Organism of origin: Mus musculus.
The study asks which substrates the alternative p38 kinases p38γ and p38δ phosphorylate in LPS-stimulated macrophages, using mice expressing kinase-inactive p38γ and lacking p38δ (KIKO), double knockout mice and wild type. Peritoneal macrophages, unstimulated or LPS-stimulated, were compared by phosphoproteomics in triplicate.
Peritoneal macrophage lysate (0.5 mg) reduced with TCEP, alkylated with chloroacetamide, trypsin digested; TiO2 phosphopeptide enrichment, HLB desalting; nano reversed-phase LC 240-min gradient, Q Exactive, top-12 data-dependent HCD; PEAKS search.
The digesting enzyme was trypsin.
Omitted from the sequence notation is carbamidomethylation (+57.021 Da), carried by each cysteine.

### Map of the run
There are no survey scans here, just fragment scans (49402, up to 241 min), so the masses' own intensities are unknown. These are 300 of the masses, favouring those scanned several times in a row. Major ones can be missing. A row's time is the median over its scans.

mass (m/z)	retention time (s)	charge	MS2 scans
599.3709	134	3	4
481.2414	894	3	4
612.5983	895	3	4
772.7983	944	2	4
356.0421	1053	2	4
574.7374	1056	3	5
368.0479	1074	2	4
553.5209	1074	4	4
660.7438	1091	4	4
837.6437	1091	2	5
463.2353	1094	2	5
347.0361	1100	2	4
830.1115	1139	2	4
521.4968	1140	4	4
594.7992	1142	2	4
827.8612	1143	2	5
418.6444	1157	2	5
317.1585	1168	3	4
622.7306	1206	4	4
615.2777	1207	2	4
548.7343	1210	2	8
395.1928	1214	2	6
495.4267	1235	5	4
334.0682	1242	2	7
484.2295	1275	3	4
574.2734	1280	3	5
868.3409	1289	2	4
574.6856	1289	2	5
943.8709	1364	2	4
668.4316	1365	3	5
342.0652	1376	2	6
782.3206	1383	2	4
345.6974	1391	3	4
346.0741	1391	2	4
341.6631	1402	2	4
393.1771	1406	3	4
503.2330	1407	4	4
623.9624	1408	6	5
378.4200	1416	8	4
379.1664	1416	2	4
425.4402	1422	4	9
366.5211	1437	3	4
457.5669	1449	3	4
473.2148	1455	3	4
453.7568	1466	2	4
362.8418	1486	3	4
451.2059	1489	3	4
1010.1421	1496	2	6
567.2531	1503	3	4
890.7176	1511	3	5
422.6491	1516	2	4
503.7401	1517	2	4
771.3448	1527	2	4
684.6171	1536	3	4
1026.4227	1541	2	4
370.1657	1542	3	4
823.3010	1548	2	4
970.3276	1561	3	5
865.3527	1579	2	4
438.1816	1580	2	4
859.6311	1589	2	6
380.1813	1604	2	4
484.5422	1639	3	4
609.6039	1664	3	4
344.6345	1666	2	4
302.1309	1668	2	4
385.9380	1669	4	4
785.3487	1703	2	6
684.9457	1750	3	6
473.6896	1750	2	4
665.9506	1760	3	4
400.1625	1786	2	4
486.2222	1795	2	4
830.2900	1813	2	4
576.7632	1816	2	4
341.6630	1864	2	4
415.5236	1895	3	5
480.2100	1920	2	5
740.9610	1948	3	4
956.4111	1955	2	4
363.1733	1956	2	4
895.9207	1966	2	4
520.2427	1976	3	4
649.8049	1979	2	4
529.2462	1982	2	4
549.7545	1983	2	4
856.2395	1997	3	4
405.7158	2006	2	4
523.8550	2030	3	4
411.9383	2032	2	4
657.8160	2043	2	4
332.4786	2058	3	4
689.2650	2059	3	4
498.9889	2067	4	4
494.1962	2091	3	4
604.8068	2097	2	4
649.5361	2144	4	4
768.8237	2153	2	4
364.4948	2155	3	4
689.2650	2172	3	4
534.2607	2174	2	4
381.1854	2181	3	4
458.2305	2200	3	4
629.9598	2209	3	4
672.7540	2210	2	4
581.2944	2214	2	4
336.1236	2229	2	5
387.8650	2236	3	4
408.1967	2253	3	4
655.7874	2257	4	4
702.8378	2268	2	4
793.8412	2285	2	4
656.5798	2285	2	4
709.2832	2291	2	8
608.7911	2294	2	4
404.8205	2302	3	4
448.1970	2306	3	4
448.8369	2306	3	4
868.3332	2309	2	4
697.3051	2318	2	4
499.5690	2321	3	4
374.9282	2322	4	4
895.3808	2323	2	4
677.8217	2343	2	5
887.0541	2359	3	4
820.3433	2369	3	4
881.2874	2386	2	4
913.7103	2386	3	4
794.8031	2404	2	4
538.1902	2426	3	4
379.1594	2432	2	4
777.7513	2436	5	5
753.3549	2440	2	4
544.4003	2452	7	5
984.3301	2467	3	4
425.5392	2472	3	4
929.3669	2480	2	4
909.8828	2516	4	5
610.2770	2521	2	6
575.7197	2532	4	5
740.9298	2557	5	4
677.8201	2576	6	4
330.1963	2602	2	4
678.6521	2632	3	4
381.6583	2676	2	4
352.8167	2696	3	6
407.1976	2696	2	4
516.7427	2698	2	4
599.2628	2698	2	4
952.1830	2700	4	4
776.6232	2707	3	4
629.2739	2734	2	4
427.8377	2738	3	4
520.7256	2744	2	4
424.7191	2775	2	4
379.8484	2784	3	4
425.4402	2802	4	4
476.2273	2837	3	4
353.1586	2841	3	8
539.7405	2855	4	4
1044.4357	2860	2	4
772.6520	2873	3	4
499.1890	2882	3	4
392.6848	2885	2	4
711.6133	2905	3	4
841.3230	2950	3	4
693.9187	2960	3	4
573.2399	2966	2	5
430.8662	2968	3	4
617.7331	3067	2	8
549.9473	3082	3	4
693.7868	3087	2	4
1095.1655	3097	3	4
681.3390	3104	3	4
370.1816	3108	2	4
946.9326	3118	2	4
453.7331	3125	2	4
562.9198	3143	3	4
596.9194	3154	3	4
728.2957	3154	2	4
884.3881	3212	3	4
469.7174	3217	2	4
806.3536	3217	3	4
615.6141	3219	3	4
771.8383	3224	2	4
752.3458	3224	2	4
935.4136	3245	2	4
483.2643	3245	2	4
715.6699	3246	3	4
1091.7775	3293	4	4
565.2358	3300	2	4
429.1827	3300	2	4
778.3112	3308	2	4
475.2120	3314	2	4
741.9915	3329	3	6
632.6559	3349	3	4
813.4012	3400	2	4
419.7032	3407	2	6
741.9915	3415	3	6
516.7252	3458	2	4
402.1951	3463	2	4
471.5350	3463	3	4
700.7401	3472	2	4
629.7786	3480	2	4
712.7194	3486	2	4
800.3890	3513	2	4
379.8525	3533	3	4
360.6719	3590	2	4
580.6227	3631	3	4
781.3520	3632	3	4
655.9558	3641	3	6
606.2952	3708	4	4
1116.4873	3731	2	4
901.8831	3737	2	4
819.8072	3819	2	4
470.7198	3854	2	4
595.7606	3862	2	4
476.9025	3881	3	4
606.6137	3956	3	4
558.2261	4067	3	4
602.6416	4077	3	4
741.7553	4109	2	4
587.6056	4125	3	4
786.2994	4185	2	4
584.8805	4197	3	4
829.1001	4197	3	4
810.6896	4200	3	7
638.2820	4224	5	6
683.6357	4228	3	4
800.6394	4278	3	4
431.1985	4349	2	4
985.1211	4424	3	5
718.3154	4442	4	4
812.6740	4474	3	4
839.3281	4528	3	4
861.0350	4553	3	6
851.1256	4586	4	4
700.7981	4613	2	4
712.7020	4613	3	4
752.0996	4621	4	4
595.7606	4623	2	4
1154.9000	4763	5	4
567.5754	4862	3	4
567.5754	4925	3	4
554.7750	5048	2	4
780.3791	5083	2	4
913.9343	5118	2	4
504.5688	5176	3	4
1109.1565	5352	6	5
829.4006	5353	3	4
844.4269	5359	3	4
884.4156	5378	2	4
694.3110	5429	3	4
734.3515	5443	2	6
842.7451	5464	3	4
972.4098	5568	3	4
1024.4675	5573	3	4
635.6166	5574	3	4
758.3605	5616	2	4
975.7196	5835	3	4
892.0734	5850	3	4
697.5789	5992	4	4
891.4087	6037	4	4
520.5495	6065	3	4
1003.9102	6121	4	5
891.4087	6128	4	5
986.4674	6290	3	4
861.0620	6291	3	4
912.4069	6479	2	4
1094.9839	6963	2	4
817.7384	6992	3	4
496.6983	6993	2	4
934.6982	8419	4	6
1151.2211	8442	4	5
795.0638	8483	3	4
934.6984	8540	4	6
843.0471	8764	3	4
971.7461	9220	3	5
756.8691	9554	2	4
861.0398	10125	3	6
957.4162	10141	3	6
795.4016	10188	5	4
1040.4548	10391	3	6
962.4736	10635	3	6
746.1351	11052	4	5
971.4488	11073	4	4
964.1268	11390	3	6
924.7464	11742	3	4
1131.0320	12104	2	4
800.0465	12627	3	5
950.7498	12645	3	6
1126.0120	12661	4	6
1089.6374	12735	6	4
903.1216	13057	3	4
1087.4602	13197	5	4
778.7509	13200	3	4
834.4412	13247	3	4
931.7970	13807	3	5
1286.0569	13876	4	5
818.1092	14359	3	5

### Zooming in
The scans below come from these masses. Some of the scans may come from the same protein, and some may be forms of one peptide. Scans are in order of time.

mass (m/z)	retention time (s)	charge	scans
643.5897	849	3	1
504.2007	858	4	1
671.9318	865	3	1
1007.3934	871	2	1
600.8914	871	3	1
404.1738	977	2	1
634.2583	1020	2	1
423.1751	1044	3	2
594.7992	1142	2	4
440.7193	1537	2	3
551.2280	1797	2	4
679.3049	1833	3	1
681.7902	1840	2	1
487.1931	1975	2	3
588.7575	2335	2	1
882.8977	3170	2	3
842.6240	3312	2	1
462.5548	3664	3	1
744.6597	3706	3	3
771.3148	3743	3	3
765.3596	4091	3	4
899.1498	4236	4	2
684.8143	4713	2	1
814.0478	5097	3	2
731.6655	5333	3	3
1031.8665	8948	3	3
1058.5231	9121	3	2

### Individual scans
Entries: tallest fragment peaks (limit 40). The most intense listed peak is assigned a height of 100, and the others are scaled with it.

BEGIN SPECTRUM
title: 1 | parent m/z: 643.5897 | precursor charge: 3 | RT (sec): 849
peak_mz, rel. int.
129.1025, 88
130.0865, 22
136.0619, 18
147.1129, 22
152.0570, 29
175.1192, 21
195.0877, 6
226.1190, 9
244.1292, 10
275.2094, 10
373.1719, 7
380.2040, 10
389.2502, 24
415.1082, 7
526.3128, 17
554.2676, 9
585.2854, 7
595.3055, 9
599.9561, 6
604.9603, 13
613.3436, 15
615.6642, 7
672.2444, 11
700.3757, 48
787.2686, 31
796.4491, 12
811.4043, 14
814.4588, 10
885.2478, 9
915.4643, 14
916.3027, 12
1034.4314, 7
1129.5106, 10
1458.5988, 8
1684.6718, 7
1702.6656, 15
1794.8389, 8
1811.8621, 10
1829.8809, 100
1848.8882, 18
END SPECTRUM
Likeliest peptide: KDEDS(+79.97)DDESQSSHGGKK
Confidence: 0.99
Protein: E3 UFM1-protein ligase 1 (Ufl1, Q8CCJ3)
Peak annotations: 129.1025: y1-H2O+; 130.0865: y1-NH3+; 147.1129: y1+; 195.0877: int HG; 226.1190: b2-H2O+; 244.1292: b2+; 275.2094: y2+; 373.1719: b3+; 380.2040: int HGGK; 389.2502: y4+; 526.3128: y5+; 613.3436: y6+; 672.2444: b6-H3PO4+; 700.3757: y7+; 787.2686: b7-H3PO4+; 811.4043: y8-NH3+; 885.2478: b7+; 915.4643: y9+; 1458.5988: y14-H3PO4+; 1684.6718: b16-H3PO4+; 1702.6656: y16-H3PO4+

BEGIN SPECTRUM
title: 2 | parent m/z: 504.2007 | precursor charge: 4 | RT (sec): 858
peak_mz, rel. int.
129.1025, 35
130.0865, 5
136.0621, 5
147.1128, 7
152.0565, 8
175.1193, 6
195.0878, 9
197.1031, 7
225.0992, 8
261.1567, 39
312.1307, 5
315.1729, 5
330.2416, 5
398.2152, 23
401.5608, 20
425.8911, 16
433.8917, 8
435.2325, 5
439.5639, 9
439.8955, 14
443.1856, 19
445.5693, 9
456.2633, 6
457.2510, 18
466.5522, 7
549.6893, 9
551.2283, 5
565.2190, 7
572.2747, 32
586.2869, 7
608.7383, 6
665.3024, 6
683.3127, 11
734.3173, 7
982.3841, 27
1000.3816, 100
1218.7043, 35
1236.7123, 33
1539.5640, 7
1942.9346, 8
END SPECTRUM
Likeliest peptide: GRKDEDS(+79.97)DDESQSSHGGK
Confidence: 0.99
Protein: E3 UFM1-protein ligase 1 (Ufl1, Q8CCJ3)
Peak annotations: 129.1025: y1-H2O+; 130.0865: y1-NH3+; 147.1128: y1+; 195.0878: int HG; 197.1031: b2-NH3+; 225.0992: int SH; 261.1567: y3+; 312.1307: int SSH; 398.2152: y4+; 443.1856: b8-H3PO4++; 457.2510: b4+; 549.6893: b9++; 565.2190: b10-H3PO4++; 572.2747: y6+; 586.2869: b5+; 608.7383: b11-H3PO4++; 683.3127: b6-H2O+; 1000.3816: b9-H3PO4+

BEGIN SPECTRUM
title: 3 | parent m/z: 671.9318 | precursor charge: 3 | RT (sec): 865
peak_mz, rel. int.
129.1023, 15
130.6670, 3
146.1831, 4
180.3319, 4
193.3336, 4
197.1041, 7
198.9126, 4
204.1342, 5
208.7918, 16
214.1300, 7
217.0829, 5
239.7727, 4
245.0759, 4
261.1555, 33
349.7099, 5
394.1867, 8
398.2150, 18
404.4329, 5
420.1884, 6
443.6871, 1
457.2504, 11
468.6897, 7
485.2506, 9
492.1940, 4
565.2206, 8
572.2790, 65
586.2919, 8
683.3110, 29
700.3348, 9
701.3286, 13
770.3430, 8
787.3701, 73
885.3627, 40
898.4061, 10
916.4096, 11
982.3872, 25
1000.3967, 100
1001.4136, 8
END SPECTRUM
The same neutral mass as scan 2, at another charge and at about the same time. Recurring here: that scan's b4+, b5+, y3+, y4+ and y6+.
Likeliest peptide: GRKDEDS(+79.97)DDESQSSHGGK
Confidence: 0.99
Protein: E3 UFM1-protein ligase 1 (Ufl1, Q8CCJ3)
Peak annotations: 129.1023: y1-H2O+; 197.1041: b2-NH3+; 204.1342: y2+; 214.1300: b2+; 217.0829: int ES; 245.0759: int DE; 261.1555: y3+; 394.1867: y8++; 398.2150: y4+; 457.2504: b4+; 485.2506: y5+; 565.2206: b10-H3PO4++; 572.2790: y6+; 586.2919: b5+; 683.3110: b6-H2O+; 700.3348: y7+; 701.3286: b6+; 770.3430: b7-H3PO4+; 787.3701: y8+; 885.3627: b8-H3PO4+; 898.4061: y9-H2O+; 916.4096: y9+; 1000.3967: b9-H3PO4+

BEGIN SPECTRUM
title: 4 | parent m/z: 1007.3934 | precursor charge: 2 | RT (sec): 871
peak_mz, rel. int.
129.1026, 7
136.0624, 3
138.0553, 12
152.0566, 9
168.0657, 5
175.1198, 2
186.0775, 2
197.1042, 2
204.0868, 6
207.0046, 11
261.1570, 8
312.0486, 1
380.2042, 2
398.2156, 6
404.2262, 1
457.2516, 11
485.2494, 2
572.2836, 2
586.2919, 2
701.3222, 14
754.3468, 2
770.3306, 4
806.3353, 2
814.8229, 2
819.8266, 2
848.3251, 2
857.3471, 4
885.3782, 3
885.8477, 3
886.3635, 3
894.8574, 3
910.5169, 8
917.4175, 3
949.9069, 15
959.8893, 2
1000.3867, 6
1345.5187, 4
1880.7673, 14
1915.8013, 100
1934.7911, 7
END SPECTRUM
The same neutral mass as scan 3, at another charge and at about the same time. Recurring here: that scan's b4+, b5+, b6+, y3+, y4+, y5+ and y6+.
Likeliest peptide: GRKDEDS(+79.97)DDESQSSHGGK
Confidence: 0.90
Not ruled out: GRKDEDSDDES(+79.97)QSSHGGK (confidence 0.05)
Protein: E3 UFM1-protein ligase 1 (Ufl1, Q8CCJ3)
Peak annotations under the best match: 129.1026: y1-H2O+; 197.1042: b2-NH3+; 261.1570: y3+; 380.2042: y4-H2O+; 398.2156: y4+; 457.2516: b4+; 485.2494: y5+; 572.2836: y6+; 586.2919: b5+; 701.3222: b6+; 770.3306: b7-H3PO4+; 885.3782: b8-H3PO4+; 1000.3867: b9-H3PO4+

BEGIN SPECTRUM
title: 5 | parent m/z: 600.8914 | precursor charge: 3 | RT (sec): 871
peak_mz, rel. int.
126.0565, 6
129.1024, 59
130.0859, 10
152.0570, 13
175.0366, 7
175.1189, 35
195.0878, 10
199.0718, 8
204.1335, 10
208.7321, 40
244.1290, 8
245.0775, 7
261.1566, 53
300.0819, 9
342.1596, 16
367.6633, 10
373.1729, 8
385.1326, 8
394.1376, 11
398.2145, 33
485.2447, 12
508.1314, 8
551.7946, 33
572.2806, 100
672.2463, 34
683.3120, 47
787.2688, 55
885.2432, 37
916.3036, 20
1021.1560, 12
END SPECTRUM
Compared with scan 1, the neutral mass is about 128.09 Da lighter. Shared peaks include scan 1's b2+, b3+ and b7+. Shifted by that mass: scan 1's y4+ to 261.1566 (y3+ here), y5+ to 398.2145 (y4+ here), y6+ to 485.2447 (y5+ here), y7+ to 572.2806 (y6+ here).
Likeliest peptide: KDEDS(+79.97)DDESQSSHGGK
Confidence: 0.98
Protein: E3 UFM1-protein ligase 1 (Ufl1, Q8CCJ3)
Peak annotations: 129.1024: y1-H2O+; 130.0859: y1-NH3+; 195.0878: int HG; 204.1335: y2+; 244.1290: b2+; 245.0775: int DE; 261.1566: y3+; 342.1596: y7-NH3++; 373.1729: b3+; 394.1376: b7-H3PO4++; 398.2145: y4+; 485.2447: y5+; 572.2806: y6+; 672.2463: b6-H3PO4+; 683.3120: y7-NH3+; 787.2688: b7-H3PO4+; 885.2432: b7+; 916.3036: b8-H3PO4+

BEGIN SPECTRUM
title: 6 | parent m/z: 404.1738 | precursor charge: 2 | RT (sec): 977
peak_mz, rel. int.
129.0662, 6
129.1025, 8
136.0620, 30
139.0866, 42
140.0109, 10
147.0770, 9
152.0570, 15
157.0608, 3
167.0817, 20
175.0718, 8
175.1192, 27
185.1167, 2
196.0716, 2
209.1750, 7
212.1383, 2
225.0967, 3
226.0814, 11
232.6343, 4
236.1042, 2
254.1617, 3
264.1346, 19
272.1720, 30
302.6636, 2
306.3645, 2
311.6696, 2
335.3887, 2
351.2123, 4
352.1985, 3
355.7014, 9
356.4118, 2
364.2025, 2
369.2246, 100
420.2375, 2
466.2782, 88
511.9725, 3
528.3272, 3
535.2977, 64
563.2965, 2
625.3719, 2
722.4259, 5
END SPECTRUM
Likeliest peptide: SSS(+79.97)PPPR
Confidence: 0.99
Protein: Thyroid hormone receptor-associated protein 3 (Thrap3, Q569Z6) (or a close relative)
Peak annotations: 147.0770: a2+; 157.0608: b2-H2O+; 175.0718: b2+; 175.1192: y1+; 254.1617: y2-H2O+; 272.1720: y2+; 311.6696: y6-H3PO4++; 351.2123: y3-H2O+; 352.1985: y3-NH3+; 369.2246: y3+; 466.2782: y4+; 535.2977: y5-H3PO4+

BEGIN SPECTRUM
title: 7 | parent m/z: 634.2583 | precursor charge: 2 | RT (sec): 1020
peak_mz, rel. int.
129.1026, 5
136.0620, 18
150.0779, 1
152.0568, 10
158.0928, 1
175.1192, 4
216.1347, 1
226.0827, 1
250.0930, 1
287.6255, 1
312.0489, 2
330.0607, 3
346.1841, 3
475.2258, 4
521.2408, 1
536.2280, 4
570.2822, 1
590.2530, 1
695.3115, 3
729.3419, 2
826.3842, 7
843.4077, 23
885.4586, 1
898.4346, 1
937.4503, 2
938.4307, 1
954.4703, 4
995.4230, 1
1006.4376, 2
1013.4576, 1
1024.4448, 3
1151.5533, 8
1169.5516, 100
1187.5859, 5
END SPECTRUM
Likeliest peptide: AGS(+79.97)EPRDEGGGR
Confidence: 0.99
Protein: CXXC-type zinc finger protein 1 (Cxxc1, Q9CWW7)
Peak annotations: 158.0928: y1-NH3+; 175.1192: y1+; 346.1841: y4+; 475.2258: y5+; 521.2408: y10-H3PO4++; 590.2530: y6+; 695.3115: b7-H3PO4+; 826.3842: y8-NH3+; 843.4077: y8+; 995.4230: b11-H3PO4+

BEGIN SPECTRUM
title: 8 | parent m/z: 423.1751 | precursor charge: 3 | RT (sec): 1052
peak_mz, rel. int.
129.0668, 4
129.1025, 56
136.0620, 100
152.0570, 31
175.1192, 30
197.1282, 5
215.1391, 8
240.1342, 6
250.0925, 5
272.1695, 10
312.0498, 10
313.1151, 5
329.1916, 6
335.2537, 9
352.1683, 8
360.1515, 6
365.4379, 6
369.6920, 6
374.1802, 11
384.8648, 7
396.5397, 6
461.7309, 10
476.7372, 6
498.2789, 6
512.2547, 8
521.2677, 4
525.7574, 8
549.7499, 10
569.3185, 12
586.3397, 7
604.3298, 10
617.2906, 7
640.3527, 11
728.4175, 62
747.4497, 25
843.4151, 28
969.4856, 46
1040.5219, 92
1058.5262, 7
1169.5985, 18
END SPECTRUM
Likeliest peptide: AGS(+79.97)EPRDEGGGR
Confidence: 0.90
Protein: CXXC-type zinc finger protein 1 (Cxxc1, Q9CWW7)
Peak annotations: 129.0668: b2+; 175.1192: y1+; 549.7499: y11-H3PO4++; 843.4151: y8+

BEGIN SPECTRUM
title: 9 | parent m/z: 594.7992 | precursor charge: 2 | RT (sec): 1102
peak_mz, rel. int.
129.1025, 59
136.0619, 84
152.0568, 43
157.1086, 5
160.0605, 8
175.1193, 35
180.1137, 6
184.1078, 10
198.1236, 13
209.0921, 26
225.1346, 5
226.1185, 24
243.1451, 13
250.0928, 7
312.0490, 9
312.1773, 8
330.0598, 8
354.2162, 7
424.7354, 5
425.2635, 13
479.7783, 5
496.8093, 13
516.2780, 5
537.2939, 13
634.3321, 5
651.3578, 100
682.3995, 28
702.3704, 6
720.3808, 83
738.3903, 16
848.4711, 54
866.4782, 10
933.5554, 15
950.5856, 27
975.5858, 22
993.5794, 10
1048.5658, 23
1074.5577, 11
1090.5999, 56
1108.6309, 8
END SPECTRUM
Likeliest peptide: NKKS(+79.97)PEIHR
Confidence: 0.99
Protein: Thyroid hormone receptor-associated protein 3 (Thrap3, Q569Z6)
Peak annotations: 157.1086: y1-H2O+; 175.1193: y1+; 225.1346: b2-H2O+; 226.1185: b2-NH3+; 243.1451: b2+; 312.1773: y2+; 354.2162: b3-NH3+; 424.7354: y7-H3PO4++; 425.2635: y3+; 634.3321: y5-NH3+; 651.3578: y5+; 720.3808: y6-H3PO4+; 848.4711: y7-H3PO4+; 1074.5577: y8+

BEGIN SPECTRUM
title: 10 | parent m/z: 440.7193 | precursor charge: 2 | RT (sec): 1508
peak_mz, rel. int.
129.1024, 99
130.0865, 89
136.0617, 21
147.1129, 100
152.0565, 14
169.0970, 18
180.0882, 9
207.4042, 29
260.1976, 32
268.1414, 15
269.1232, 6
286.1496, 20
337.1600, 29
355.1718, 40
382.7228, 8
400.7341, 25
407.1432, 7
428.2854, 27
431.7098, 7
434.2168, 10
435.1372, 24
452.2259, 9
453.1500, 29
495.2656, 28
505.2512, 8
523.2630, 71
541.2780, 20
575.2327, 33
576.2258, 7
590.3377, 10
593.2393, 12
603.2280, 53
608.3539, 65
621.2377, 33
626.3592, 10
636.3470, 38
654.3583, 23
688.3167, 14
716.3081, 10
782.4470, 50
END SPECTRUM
Likeliest peptide: ERS(+79.97)PALK
Confidence: 0.90
Protein: Thyroid hormone receptor-associated protein 3 (Thrap3, Q569Z6)
Peak annotations: 129.1024: y1-H2O+; 130.0865: y1-NH3+; 147.1129: y1+; 169.0970: int PA; 260.1976: y2+; 268.1414: b2-H2O+; 269.1232: b2-NH3+; 286.1496: b2+; 355.1718: b3-H3PO4+; 428.2854: y4+; 431.7098: p-H2O++; 435.1372: b3-H2O+; 452.2259: b4-H3PO4+; 453.1500: b3+; 523.2630: b5-H3PO4+; 593.2393: a5+; 603.2280: b5-H2O+; 621.2377: b5+; 636.3470: b6-H3PO4+; 716.3081: b6-H2O+

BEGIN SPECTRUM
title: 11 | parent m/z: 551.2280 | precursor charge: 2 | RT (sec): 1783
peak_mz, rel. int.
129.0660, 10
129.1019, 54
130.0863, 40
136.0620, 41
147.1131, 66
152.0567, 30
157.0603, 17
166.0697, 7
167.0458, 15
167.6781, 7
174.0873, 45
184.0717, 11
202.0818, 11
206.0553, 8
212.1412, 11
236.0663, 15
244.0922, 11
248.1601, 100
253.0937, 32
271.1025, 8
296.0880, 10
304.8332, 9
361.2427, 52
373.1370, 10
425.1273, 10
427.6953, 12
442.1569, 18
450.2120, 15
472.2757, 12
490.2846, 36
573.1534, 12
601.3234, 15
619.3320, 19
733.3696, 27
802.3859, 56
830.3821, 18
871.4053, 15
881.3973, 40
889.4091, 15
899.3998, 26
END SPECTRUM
Likeliest peptide: NSS(+79.97)NEELTK
Confidence: 0.90
Not ruled out: NS(+79.97)SNEELTK (confidence 0.05)
Protein: F-BAR domain only protein 2 (Fcho2, Q3UQN2)
Peak annotations under the best match: 129.1019: y1-H2O+; 130.0863: y1-NH3+; 147.1131: y1+; 174.0873: a2+; 184.0717: b2-H2O+; 202.0818: b2+; 244.0922: int NE; 248.1601: y2+; 271.1025: b3-H3PO4+; 361.2427: y3+; 373.1370: int NEE; 472.2757: y4-H2O+; 490.2846: y4+; 601.3234: y5-H2O+; 619.3320: y5+; 733.3696: y6+; 802.3859: y7-H3PO4+; 889.4091: y8-H3PO4+

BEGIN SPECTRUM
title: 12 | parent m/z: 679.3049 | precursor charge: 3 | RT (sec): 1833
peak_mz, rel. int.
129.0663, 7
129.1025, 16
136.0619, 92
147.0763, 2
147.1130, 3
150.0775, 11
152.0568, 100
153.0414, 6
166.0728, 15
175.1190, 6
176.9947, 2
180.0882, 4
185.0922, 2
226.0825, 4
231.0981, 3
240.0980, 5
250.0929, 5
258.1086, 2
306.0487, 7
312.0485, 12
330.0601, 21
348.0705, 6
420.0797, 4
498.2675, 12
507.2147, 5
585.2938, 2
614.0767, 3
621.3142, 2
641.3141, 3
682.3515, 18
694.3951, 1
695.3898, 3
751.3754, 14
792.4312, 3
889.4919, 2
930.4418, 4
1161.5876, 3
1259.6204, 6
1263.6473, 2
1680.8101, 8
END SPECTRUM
Likeliest peptide: EQPSKDTESGKS(+79.97)PSPPER
Confidence: 0.85
Protein: Chromosome alignment-maintaining phosphoprotein 1 (Champ1, Q8K327)
Peak annotations: 175.1190: y1+; 240.0980: b2-H2O+; 258.1086: b2+; 498.2675: y4+; 585.2938: y5+; 682.3515: y6+; 751.3754: y7-H3PO4+; 1680.8101: y16-H3PO4+

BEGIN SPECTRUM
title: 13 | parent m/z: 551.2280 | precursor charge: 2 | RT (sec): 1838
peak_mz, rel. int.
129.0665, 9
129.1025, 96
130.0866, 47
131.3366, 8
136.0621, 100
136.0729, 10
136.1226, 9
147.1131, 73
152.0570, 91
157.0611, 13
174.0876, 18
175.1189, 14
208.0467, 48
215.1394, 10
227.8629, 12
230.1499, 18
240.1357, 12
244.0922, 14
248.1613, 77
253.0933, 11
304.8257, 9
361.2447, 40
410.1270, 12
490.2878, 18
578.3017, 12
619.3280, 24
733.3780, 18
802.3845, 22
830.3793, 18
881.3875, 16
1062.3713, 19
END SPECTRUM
The same precursor as scan 11. A modification may sit on another residue here, which would move the fragments between the two sites. Recurring here: scan 11's y1+, y2+, y3+, y4+, y5+ and y6+.
Likeliest peptide: NS(+79.97)SNEELTK
Confidence: 0.50
Not ruled out: NSS(+79.97)NEELTK (confidence 0.45)
Protein: F-BAR domain only protein 2 (Fcho2, Q3UQN2)
Peak annotations under the best match: 129.1025: y1-H2O+; 130.0866: y1-NH3+; 147.1131: y1+; 230.1499: y2-H2O+; 248.1613: y2+; 361.2447: y3+; 490.2878: y4+; 619.3280: y5+; 733.3780: y6+

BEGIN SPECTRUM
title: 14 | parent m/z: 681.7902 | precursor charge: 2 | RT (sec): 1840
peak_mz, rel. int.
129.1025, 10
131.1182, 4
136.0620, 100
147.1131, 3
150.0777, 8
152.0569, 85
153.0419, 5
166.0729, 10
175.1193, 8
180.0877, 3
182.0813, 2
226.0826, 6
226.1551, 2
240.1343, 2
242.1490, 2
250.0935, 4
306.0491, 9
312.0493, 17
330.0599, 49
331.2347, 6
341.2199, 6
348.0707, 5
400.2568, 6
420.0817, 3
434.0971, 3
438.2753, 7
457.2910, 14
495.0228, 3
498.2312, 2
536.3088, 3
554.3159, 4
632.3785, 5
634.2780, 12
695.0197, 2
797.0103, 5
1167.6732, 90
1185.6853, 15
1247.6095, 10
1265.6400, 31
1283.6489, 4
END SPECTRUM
Likeliest peptide: unknown

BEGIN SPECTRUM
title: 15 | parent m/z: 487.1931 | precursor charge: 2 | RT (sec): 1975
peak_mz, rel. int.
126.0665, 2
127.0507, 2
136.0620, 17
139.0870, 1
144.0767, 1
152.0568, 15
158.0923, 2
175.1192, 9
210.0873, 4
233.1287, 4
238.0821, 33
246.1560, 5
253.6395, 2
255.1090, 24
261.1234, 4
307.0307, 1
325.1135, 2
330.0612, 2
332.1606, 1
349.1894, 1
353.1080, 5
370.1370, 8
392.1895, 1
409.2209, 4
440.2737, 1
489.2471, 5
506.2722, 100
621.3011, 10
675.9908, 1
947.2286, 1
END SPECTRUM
Likeliest peptide: S(+79.97)GQDPYAR
Confidence: 0.99
Protein: Polypeptide N-acetylgalactosaminyltransferase 2 (Galnt2, Q6PB93)
Peak annotations: 127.0507: b2-H3PO4+; 158.0923: y1-NH3+; 175.1192: y1+; 233.1287: int PY-CO; 246.1560: y2+; 253.6395: y4++; 255.1090: b3-H3PO4+; 261.1234: int PY; 332.1606: int PYA; 370.1370: b4-H3PO4+; 392.1895: y3-NH3+; 409.2209: y3+; 489.2471: y4-NH3+; 506.2722: y4+; 621.3011: y5+

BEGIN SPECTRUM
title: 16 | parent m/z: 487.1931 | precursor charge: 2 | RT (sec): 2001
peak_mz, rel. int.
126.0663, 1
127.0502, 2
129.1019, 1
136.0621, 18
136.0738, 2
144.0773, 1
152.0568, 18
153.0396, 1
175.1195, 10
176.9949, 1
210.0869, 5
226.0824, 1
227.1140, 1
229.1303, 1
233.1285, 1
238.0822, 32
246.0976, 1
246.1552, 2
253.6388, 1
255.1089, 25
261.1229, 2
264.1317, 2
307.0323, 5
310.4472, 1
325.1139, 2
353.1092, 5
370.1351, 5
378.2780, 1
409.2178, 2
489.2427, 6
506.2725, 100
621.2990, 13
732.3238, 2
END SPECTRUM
The same precursor as scan 15 and at about the same time. The peaks in common include scan 15's y1+, y2+, y3+, y4+, y4++ and y5+.
Likeliest peptide: S(+79.97)GQDPYAR
Confidence: 0.99
Protein: Polypeptide N-acetylgalactosaminyltransferase 2 (Galnt2, Q6PB93)
Peak annotations: 127.0502: b2-H3PO4+; 136.0738: Imm-Y; 175.1195: y1+; 229.1303: y2-NH3+; 233.1285: int PY-CO; 246.1552: y2+; 253.6388: y4++; 255.1089: b3-H3PO4+; 261.1229: int PY; 370.1351: b4-H3PO4+; 409.2178: y3+; 489.2427: y4-NH3+; 506.2725: y4+; 621.2990: y5+; 732.3238: y6-NH3+

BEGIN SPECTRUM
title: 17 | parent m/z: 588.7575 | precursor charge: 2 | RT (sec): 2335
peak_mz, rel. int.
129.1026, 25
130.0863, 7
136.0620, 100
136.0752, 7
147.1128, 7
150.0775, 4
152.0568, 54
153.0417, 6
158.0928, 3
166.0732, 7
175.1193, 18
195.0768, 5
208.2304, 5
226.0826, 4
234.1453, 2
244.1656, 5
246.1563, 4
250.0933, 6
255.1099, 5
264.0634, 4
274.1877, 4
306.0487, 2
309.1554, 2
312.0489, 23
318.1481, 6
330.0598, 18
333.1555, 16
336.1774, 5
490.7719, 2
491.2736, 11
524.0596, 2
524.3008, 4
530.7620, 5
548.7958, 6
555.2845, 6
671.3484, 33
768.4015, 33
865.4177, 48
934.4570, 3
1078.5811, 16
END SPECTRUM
Likeliest peptide: GSPS(+79.97)PPQAEAR
Confidence: 0.80
Not ruled out: GS(+79.97)PSPPQAEAR (confidence 0.15)
Protein: SH3KBP1-binding protein 1 (Shkbp1, Q6P7W2)
Peak annotations under the best match: 158.0928: y1-NH3+; 175.1193: y1+; 246.1563: y2+; 336.1774: y6++; 671.3484: y6+; 768.4015: y7+

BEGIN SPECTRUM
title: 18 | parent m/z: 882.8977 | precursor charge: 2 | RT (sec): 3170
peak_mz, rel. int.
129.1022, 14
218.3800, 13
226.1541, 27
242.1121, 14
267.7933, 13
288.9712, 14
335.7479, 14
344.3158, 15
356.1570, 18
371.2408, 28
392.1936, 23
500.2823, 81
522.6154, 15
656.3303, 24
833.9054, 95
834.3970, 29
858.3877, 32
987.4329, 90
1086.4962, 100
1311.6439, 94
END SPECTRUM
Likeliest peptide: TAS(+79.97)NPKVENEDEPVR
Confidence: 0.65
Not ruled out: T(+79.97)ASNPKVENEDEPVR (confidence 0.35)
Protein: Isoform 2 of Phosphatidylinositol 4-kinase beta (Pi4kb, Q8BKC8-2)
Peak annotations under the best match: 226.1541: int PK; 242.1121: b3-H3PO4+; 356.1570: b4-H3PO4+; 371.2408: y3+; 500.2823: y4+; 656.3303: y11++; 833.9054: p-H3PO4++; 858.3877: y7+; 987.4329: y8+; 1086.4962: y9+; 1311.6439: y11+

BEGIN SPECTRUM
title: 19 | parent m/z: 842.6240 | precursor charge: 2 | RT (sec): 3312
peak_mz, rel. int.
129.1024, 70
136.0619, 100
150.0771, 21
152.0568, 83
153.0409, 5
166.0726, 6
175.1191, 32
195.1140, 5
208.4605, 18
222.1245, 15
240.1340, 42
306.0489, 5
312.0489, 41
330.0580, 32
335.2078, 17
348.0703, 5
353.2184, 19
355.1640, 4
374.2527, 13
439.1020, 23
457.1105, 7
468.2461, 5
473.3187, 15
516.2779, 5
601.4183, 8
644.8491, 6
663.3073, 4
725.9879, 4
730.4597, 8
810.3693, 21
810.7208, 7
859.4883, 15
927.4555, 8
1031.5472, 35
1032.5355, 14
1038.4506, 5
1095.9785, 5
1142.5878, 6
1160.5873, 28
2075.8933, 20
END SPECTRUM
Likeliest peptide: no confident match

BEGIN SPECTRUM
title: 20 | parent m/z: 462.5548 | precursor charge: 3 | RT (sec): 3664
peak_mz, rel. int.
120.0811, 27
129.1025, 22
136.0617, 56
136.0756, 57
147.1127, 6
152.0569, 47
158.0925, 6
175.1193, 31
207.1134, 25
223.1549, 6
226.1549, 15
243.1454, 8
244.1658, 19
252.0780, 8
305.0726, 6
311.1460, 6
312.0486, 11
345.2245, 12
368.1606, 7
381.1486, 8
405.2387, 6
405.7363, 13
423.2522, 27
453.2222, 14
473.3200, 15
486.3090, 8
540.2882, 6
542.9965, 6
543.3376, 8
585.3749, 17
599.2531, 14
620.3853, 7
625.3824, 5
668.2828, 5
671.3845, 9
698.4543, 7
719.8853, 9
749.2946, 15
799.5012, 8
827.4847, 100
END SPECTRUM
Likeliest peptide: KPS(+79.97)DEEFAVRK
Confidence: 0.90
Protein: Rho guanine nucleotide exchange factor 7 (Arhgef7, Q9ES28)
Peak annotations: 120.0811: Imm-F; 129.1025: y1-H2O+; 147.1127: y1+; 226.1549: b2+; 473.3200: y4+; 620.3853: y5+; 668.2828: b6-H3PO4+

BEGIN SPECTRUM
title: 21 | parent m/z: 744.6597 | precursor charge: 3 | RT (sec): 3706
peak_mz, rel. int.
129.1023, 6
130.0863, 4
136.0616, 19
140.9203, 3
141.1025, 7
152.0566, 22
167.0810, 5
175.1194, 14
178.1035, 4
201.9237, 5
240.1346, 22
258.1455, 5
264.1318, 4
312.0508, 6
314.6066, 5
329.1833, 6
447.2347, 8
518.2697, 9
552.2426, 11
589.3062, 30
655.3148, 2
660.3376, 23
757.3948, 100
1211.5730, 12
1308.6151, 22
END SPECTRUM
Likeliest peptide: ASVASDPES(+79.97)PPGGNEPAAASGQR
Confidence: 0.80
Not ruled out: ASVAS(+79.97)DPESPPGGNEPAAASGQR (confidence 0.10)
Protein: mRNA cap guanine-N(7) methyltransferase (Rnmt, Q9D0L8)
Peak annotations under the best match: 175.1194: y1+; 240.1346: b3-H2O+; 258.1455: b3+; 329.1833: b4+; 447.2347: y4+; 518.2697: y5+; 552.2426: int PPGGNE; 589.3062: y6+; 660.3376: y7+; 757.3948: y8+; 1211.5730: y13+; 1308.6151: y14+

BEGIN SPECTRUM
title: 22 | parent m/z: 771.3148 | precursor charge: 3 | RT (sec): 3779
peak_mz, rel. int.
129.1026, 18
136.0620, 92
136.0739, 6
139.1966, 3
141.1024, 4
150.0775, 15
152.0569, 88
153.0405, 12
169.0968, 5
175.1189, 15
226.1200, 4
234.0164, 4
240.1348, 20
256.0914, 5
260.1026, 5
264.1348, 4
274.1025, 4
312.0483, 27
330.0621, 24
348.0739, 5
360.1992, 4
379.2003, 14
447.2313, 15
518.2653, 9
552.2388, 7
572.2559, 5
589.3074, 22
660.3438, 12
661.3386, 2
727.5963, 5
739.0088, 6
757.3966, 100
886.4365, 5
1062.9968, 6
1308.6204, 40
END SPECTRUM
Likeliest peptide: AS(+79.97)VASDPES(+79.97)PPGGNEPAAASGQR
Confidence: 0.40
Not ruled out: ASVAS(+79.97)DPES(+79.97)PPGGNEPAAASGQR (confidence 0.35); AS(+79.97)VAS(+79.97)DPESPPGGNEPAAASGQR (confidence 0.10)
Protein: mRNA cap guanine-N(7) methyltransferase (Rnmt, Q9D0L8)
Peak annotations under the best match: 141.1024: int PA-CO; 169.0968: int PA; 175.1189: y1+; 240.1348: b3-H3PO4+; 256.0914: int ASD-H2O; 274.1025: int ASD; 360.1992: y3+; 379.2003: y8++; 447.2313: y4+; 518.2653: y5+; 552.2388: int PPGGNE; 589.3074: y6+; 660.3438: y7+; 757.3966: y8+; 886.4365: y9+; 1308.6204: y14+

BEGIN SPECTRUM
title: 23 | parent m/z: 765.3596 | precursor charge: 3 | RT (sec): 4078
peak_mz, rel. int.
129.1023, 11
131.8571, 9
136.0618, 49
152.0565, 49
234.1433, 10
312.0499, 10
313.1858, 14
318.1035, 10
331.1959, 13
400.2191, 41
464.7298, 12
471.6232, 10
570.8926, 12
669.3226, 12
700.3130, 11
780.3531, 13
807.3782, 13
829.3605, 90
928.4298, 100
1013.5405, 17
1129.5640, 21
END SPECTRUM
Likeliest peptide: SPERTEEVLSPDGSPSKS(+79.97)PSK
Confidence: 0.75
Not ruled out: SPERTEEVLS(+79.97)PDGSPSKSPSK (confidence 0.05)
Protein: Gamma-adducin (Add3, Q9QYB5), if the peptide is right
Peak annotations under the best match: 129.1023: y1-H2O+; 234.1433: y2+; 313.1858: y3-H2O+; 331.1959: y3+; 400.2191: y4-H3PO4+; 700.3130: b6+; 829.3605: b7+; 928.4298: b8+

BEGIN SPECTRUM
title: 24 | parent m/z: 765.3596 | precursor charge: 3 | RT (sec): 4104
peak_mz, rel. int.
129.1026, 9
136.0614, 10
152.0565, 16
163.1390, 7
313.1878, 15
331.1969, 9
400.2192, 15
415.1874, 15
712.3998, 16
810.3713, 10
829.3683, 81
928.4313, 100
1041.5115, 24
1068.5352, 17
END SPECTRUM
Likeliest peptide: SPERTEEVLSPDGSPSKS(+79.97)PSK
Confidence: 0.80
Not ruled out: SPERTEEVLSPDGSPSKSPS(+79.97)K (confidence 0.05)
Protein: Gamma-adducin (Add3, Q9QYB5)
Peak annotations under the best match: 129.1026: y1-H2O+; 313.1878: y3-H2O+; 331.1969: y3+; 400.2192: y4-H3PO4+; 415.1874: b7++; 712.3998: y7-H3PO4+; 810.3713: y7+; 829.3683: b7+; 928.4313: b8+; 1041.5115: b9+; 1068.5352: y11-H3PO4+

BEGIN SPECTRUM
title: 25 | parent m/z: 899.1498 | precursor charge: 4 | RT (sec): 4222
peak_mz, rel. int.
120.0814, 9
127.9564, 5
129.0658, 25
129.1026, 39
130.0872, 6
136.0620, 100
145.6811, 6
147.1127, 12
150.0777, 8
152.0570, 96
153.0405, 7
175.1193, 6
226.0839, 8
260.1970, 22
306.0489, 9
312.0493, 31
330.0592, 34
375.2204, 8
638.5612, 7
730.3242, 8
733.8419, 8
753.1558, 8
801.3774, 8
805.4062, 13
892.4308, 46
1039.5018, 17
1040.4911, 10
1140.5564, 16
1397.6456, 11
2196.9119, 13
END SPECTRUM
Likeliest peptide: S(+79.97)SSKDSRPSQAAGDNQGDEAKEQTFSGGTSQDIK
Confidence: 0.10
Not ruled out: SSSKDS(+79.97)RPSQAAGDNQGDEAKEQTFSGGTSQDIK (confidence 0.10); SSSKDSRPS(+79.97)QAAGDNQGDEAKEQTFSGGTSQDIK (confidence 0.10); SS(+79.97)SKDSRPSQAAGDNQGDEAKEQTFSGGTSQDIK (confidence 0.10)
Protein: Thyroid hormone receptor-associated protein 3 (Thrap3, Q569Z6), if the peptide is right
Peak annotations under the best match: 120.0814: Imm-F; 129.1026: y1-H2O+; 130.0872: y1-NH3+; 147.1127: y1+; 260.1970: y2+; 375.2204: y3+; 805.4062: y8+; 892.4308: y9+; 1039.5018: y10+; 1140.5564: y11+; 1397.6456: y13+; 2196.9119: b21+

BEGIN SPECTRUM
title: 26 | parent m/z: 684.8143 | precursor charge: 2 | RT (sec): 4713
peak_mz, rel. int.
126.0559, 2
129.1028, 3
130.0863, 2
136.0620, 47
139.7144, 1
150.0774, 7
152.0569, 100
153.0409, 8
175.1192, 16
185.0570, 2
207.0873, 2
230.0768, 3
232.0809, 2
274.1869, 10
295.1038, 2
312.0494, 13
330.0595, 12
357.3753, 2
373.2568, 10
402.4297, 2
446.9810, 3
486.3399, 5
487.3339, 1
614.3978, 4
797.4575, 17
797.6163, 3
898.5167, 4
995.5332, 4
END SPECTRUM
Likeliest peptide: (+42.01)-TDNTNS(+79.97)QLVVR
Confidence: 0.95
Protein: Rho guanine nucleotide exchange factor 7 (Arhgef7, Q9ES28)
Peak annotations: 175.1192: y1+; 274.1869: y2+; 373.2568: y3+; 486.3399: y4+; 614.3978: y5+; 797.4575: y7-H3PO4+; 898.5167: y8-H3PO4+

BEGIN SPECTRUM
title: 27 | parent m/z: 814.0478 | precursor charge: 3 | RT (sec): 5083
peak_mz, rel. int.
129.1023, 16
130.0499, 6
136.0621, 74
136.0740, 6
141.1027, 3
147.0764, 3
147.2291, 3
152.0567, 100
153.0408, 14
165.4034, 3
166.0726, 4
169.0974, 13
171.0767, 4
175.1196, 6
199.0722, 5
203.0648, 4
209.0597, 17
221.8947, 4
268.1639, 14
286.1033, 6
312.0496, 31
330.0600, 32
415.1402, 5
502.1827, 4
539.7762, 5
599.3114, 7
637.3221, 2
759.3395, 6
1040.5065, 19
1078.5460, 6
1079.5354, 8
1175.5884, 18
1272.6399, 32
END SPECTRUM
Likeliest peptide: (+42.01)-SS(+79.97)DTSPAVVTTPPPPSMPHKER
Confidence: 0.25
Not ruled out: (+42.01)-SSDTSPAVVTT(+79.97)PPPPSMPHKER (confidence 0.20); (+42.01)-SSDTS(+79.97)PAVVTTPPPPSMPHKER (confidence 0.15); (+42.01)-S(+79.97)SDTSPAVVTTPPPPSMPHKER (confidence 0.15)
Protein: Gamma-adducin (Add3, Q9QYB5), if the peptide is right
Peak annotations under the best match: 130.0499: b1+; 175.1196: y1+; 199.0722: b2-H3PO4+; 415.1402: b4-H3PO4+; 502.1827: b5-H3PO4+; 539.7762: y9++; 1078.5460: y9+; 1175.5884: y10+; 1272.6399: y11+

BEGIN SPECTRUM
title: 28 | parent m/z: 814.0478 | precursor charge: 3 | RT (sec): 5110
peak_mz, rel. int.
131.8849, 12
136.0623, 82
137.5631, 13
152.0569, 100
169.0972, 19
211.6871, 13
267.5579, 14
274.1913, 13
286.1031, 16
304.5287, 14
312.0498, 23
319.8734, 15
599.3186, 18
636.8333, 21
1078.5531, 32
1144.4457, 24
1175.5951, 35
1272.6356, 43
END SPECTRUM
Likeliest peptide: (+42.01)-SSDTS(+79.97)PAVVTTPPPPSMPHKER
Confidence: 0.25
Not ruled out: (+42.01)-SSDTSPAVVTT(+79.97)PPPPSMPHKER (confidence 0.10); (+42.01)-S(+79.97)SDTSPAVVTTPPPPSMPHKER (confidence 0.05)
Protein: Gamma-adducin (Add3, Q9QYB5), if the peptide is right
Peak annotations under the best match: 636.8333: y11++; 1078.5531: y9+; 1175.5951: y10+; 1272.6356: y11+

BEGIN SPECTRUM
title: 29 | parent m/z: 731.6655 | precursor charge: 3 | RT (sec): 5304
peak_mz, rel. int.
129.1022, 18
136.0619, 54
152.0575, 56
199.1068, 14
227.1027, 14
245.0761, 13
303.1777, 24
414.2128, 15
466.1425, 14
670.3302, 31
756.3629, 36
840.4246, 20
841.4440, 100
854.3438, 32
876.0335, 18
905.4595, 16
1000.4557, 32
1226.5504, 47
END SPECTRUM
Likeliest peptide: STRS(+79.97)VENLPECGITHEQR
Confidence: 0.50
Not ruled out: S(+79.97)TRSVENLPECGITHEQR (confidence 0.20); ST(+79.97)RSVENLPECGITHEQR (confidence 0.20)
Protein: Isoform 2 of Phosphatidylinositol 4-kinase beta (Pi4kb, Q8BKC8-2) (or a close relative)
Peak annotations under the best match: 199.1068: int PE-CO; 227.1027: int PE; 303.1777: y2+; 414.2128: b4-H3PO4+; 670.3302: y5+; 756.3629: b7-H3PO4+; 840.4246: y7+; 854.3438: b7+; 1000.4557: y8+; 1226.5504: y10+

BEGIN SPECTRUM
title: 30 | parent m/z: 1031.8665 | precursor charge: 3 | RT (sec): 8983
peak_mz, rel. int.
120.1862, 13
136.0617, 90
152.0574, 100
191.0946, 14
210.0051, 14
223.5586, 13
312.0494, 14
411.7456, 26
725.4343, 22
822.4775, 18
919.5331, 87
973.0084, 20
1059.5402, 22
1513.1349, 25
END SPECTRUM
Likeliest peptide: LSGINEIPRPFS(+79.97)PPVTSNTSPPPTAPLAR
Confidence: 0.25
Not ruled out: LSGINEIPRPFSPPVTSNTS(+79.97)PPPTAPLAR (confidence 0.20); LS(+79.97)GINEIPRPFSPPVTSNTSPPPTAPLAR (confidence 0.05)
Protein: F-BAR domain only protein 2 (Fcho2, Q3UQN2), if the peptide is right
Peak annotations under the best match: 411.7456: y8++; 725.4343: y7+; 822.4775: y8+; 919.5331: y9+

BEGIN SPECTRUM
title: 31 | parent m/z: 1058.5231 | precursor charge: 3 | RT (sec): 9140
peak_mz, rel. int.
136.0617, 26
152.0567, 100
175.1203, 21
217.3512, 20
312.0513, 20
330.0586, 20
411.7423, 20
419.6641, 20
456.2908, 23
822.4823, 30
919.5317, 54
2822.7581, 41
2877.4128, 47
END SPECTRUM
Likeliest peptide: LSGINEIPRPFS(+79.97)PPVTSNTS(+79.97)PPPTAPLAR
Confidence: 0.25
Not ruled out: LS(+79.97)GINEIPRPFSPPVTSNTS(+79.97)PPPTAPLAR (confidence 0.05); LS(+79.97)GINEIPRPFS(+79.97)PPVTSNTSPPPTAPLAR (confidence 0.05)
Protein: F-BAR domain only protein 2 (Fcho2, Q3UQN2), if the peptide is right
Peak annotations under the best match: 175.1203: y1+; 411.7423: y8++; 456.2908: y4+; 822.4823: y8+; 919.5317: y9+

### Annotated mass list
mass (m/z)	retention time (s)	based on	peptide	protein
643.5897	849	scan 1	KDEDS(+79.97)DDESQSSHGGKK	Ufl1
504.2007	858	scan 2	GRKDEDS(+79.97)DDESQSSHGGK	Ufl1
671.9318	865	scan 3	GRKDEDS(+79.97)DDESQSSHGGK	Ufl1
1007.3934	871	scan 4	GRKDEDS(+79.97)DDESQSSHGGK (site uncertain)	Ufl1
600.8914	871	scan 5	KDEDS(+79.97)DDESQSSHGGK	Ufl1
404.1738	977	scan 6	SSS(+79.97)PPPR	Thrap3 (or a close relative)
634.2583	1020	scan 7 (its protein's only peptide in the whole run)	AGS(+79.97)EPRDEGGGR	Cxxc1 (rests on one peptide)
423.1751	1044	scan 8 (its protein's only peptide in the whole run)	AGS(+79.97)EPRDEGGGR	Cxxc1 (rests on one peptide)
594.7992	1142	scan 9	NKKS(+79.97)PEIHR	Thrap3
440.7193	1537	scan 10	ERS(+79.97)PALK	Thrap3
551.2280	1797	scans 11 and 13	NSS(+79.97)NEELTK (site uncertain)	Fcho2
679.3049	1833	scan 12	EQPSKDTESGKS(+79.97)PSPPER	Champ1
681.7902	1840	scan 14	unknown	-
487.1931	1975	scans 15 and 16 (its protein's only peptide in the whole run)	S(+79.97)GQDPYAR	Galnt2 (rests on one peptide)
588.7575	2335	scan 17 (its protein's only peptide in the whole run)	GSPS(+79.97)PPQAEAR (site uncertain)	Shkbp1 (rests on one peptide)
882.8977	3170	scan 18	TAS(+79.97)NPKVENEDEPVR (site uncertain)	Pi4kb
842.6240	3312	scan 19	unknown	-
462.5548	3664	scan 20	KPS(+79.97)DEEFAVRK	Arhgef7
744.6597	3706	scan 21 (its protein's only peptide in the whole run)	ASVASDPES(+79.97)PPGGNEPAAASGQR (site uncertain)	Rnmt (rests on one peptide)
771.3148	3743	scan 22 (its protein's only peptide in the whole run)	AS(+79.97)VASDPES(+79.97)PPGGNEPAAASGQR (site uncertain)	Rnmt (rests on one peptide)
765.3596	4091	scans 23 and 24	SPERTEEVLSPDGSPSKS(+79.97)PSK (site uncertain)	Add3
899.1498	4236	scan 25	S(+79.97)SSKDSRPSQAAGDNQGDEAKEQTFSGGTSQDIK (only a guess)	Thrap3, if the peptide is right
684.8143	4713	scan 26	(+42.01)-TDNTNS(+79.97)QLVVR	Arhgef7
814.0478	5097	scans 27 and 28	(+42.01)-SSDTS(+79.97)PAVVTTPPPPSMPHKER (only a guess)	Add3, if the peptide is right
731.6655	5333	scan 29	STRS(+79.97)VENLPECGITHEQR (site uncertain)	Pi4kb (or a close relative)
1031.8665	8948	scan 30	LSGINEIPRPFS(+79.97)PPVTSNTSPPPTAPLAR (only a guess)	Fcho2, if the peptide is right
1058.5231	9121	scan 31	LSGINEIPRPFS(+79.97)PPVTSNTS(+79.97)PPPTAPLAR (only a guess)	Fcho2, if the peptide is right

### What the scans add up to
- Scans 1, 2, 3, 4 and 5: 3 peptides of E3 UFM1-protein ligase 1 (Ufl1, Q8CCJ3). These scans cover residues 452-470 of its 793 residues.
- Scans 6, 9 and 10: 3 peptides of Thyroid hormone receptor-associated protein 3 (Thrap3, Q569Z6). These scans cover residues 246-252, 530-536 and 666-674 of its 951 residues. 1 of the peptides could also come from a close relative. Scan 25 may belong here too.
- Scans 18 and 29: 2 peptides of Isoform 2 of Phosphatidylinositol 4-kinase beta (Pi4kb, Q8BKC8-2). These scans cover residues 292-306 and 410-427 of its 801 residues. 1 of the peptides could also come from a close relative.
- Scans 20 and 26: 2 peptides of Rho guanine nucleotide exchange factor 7 (Arhgef7, Q9ES28). These scans cover residues 159-169 and 671-681 of its 862 residues.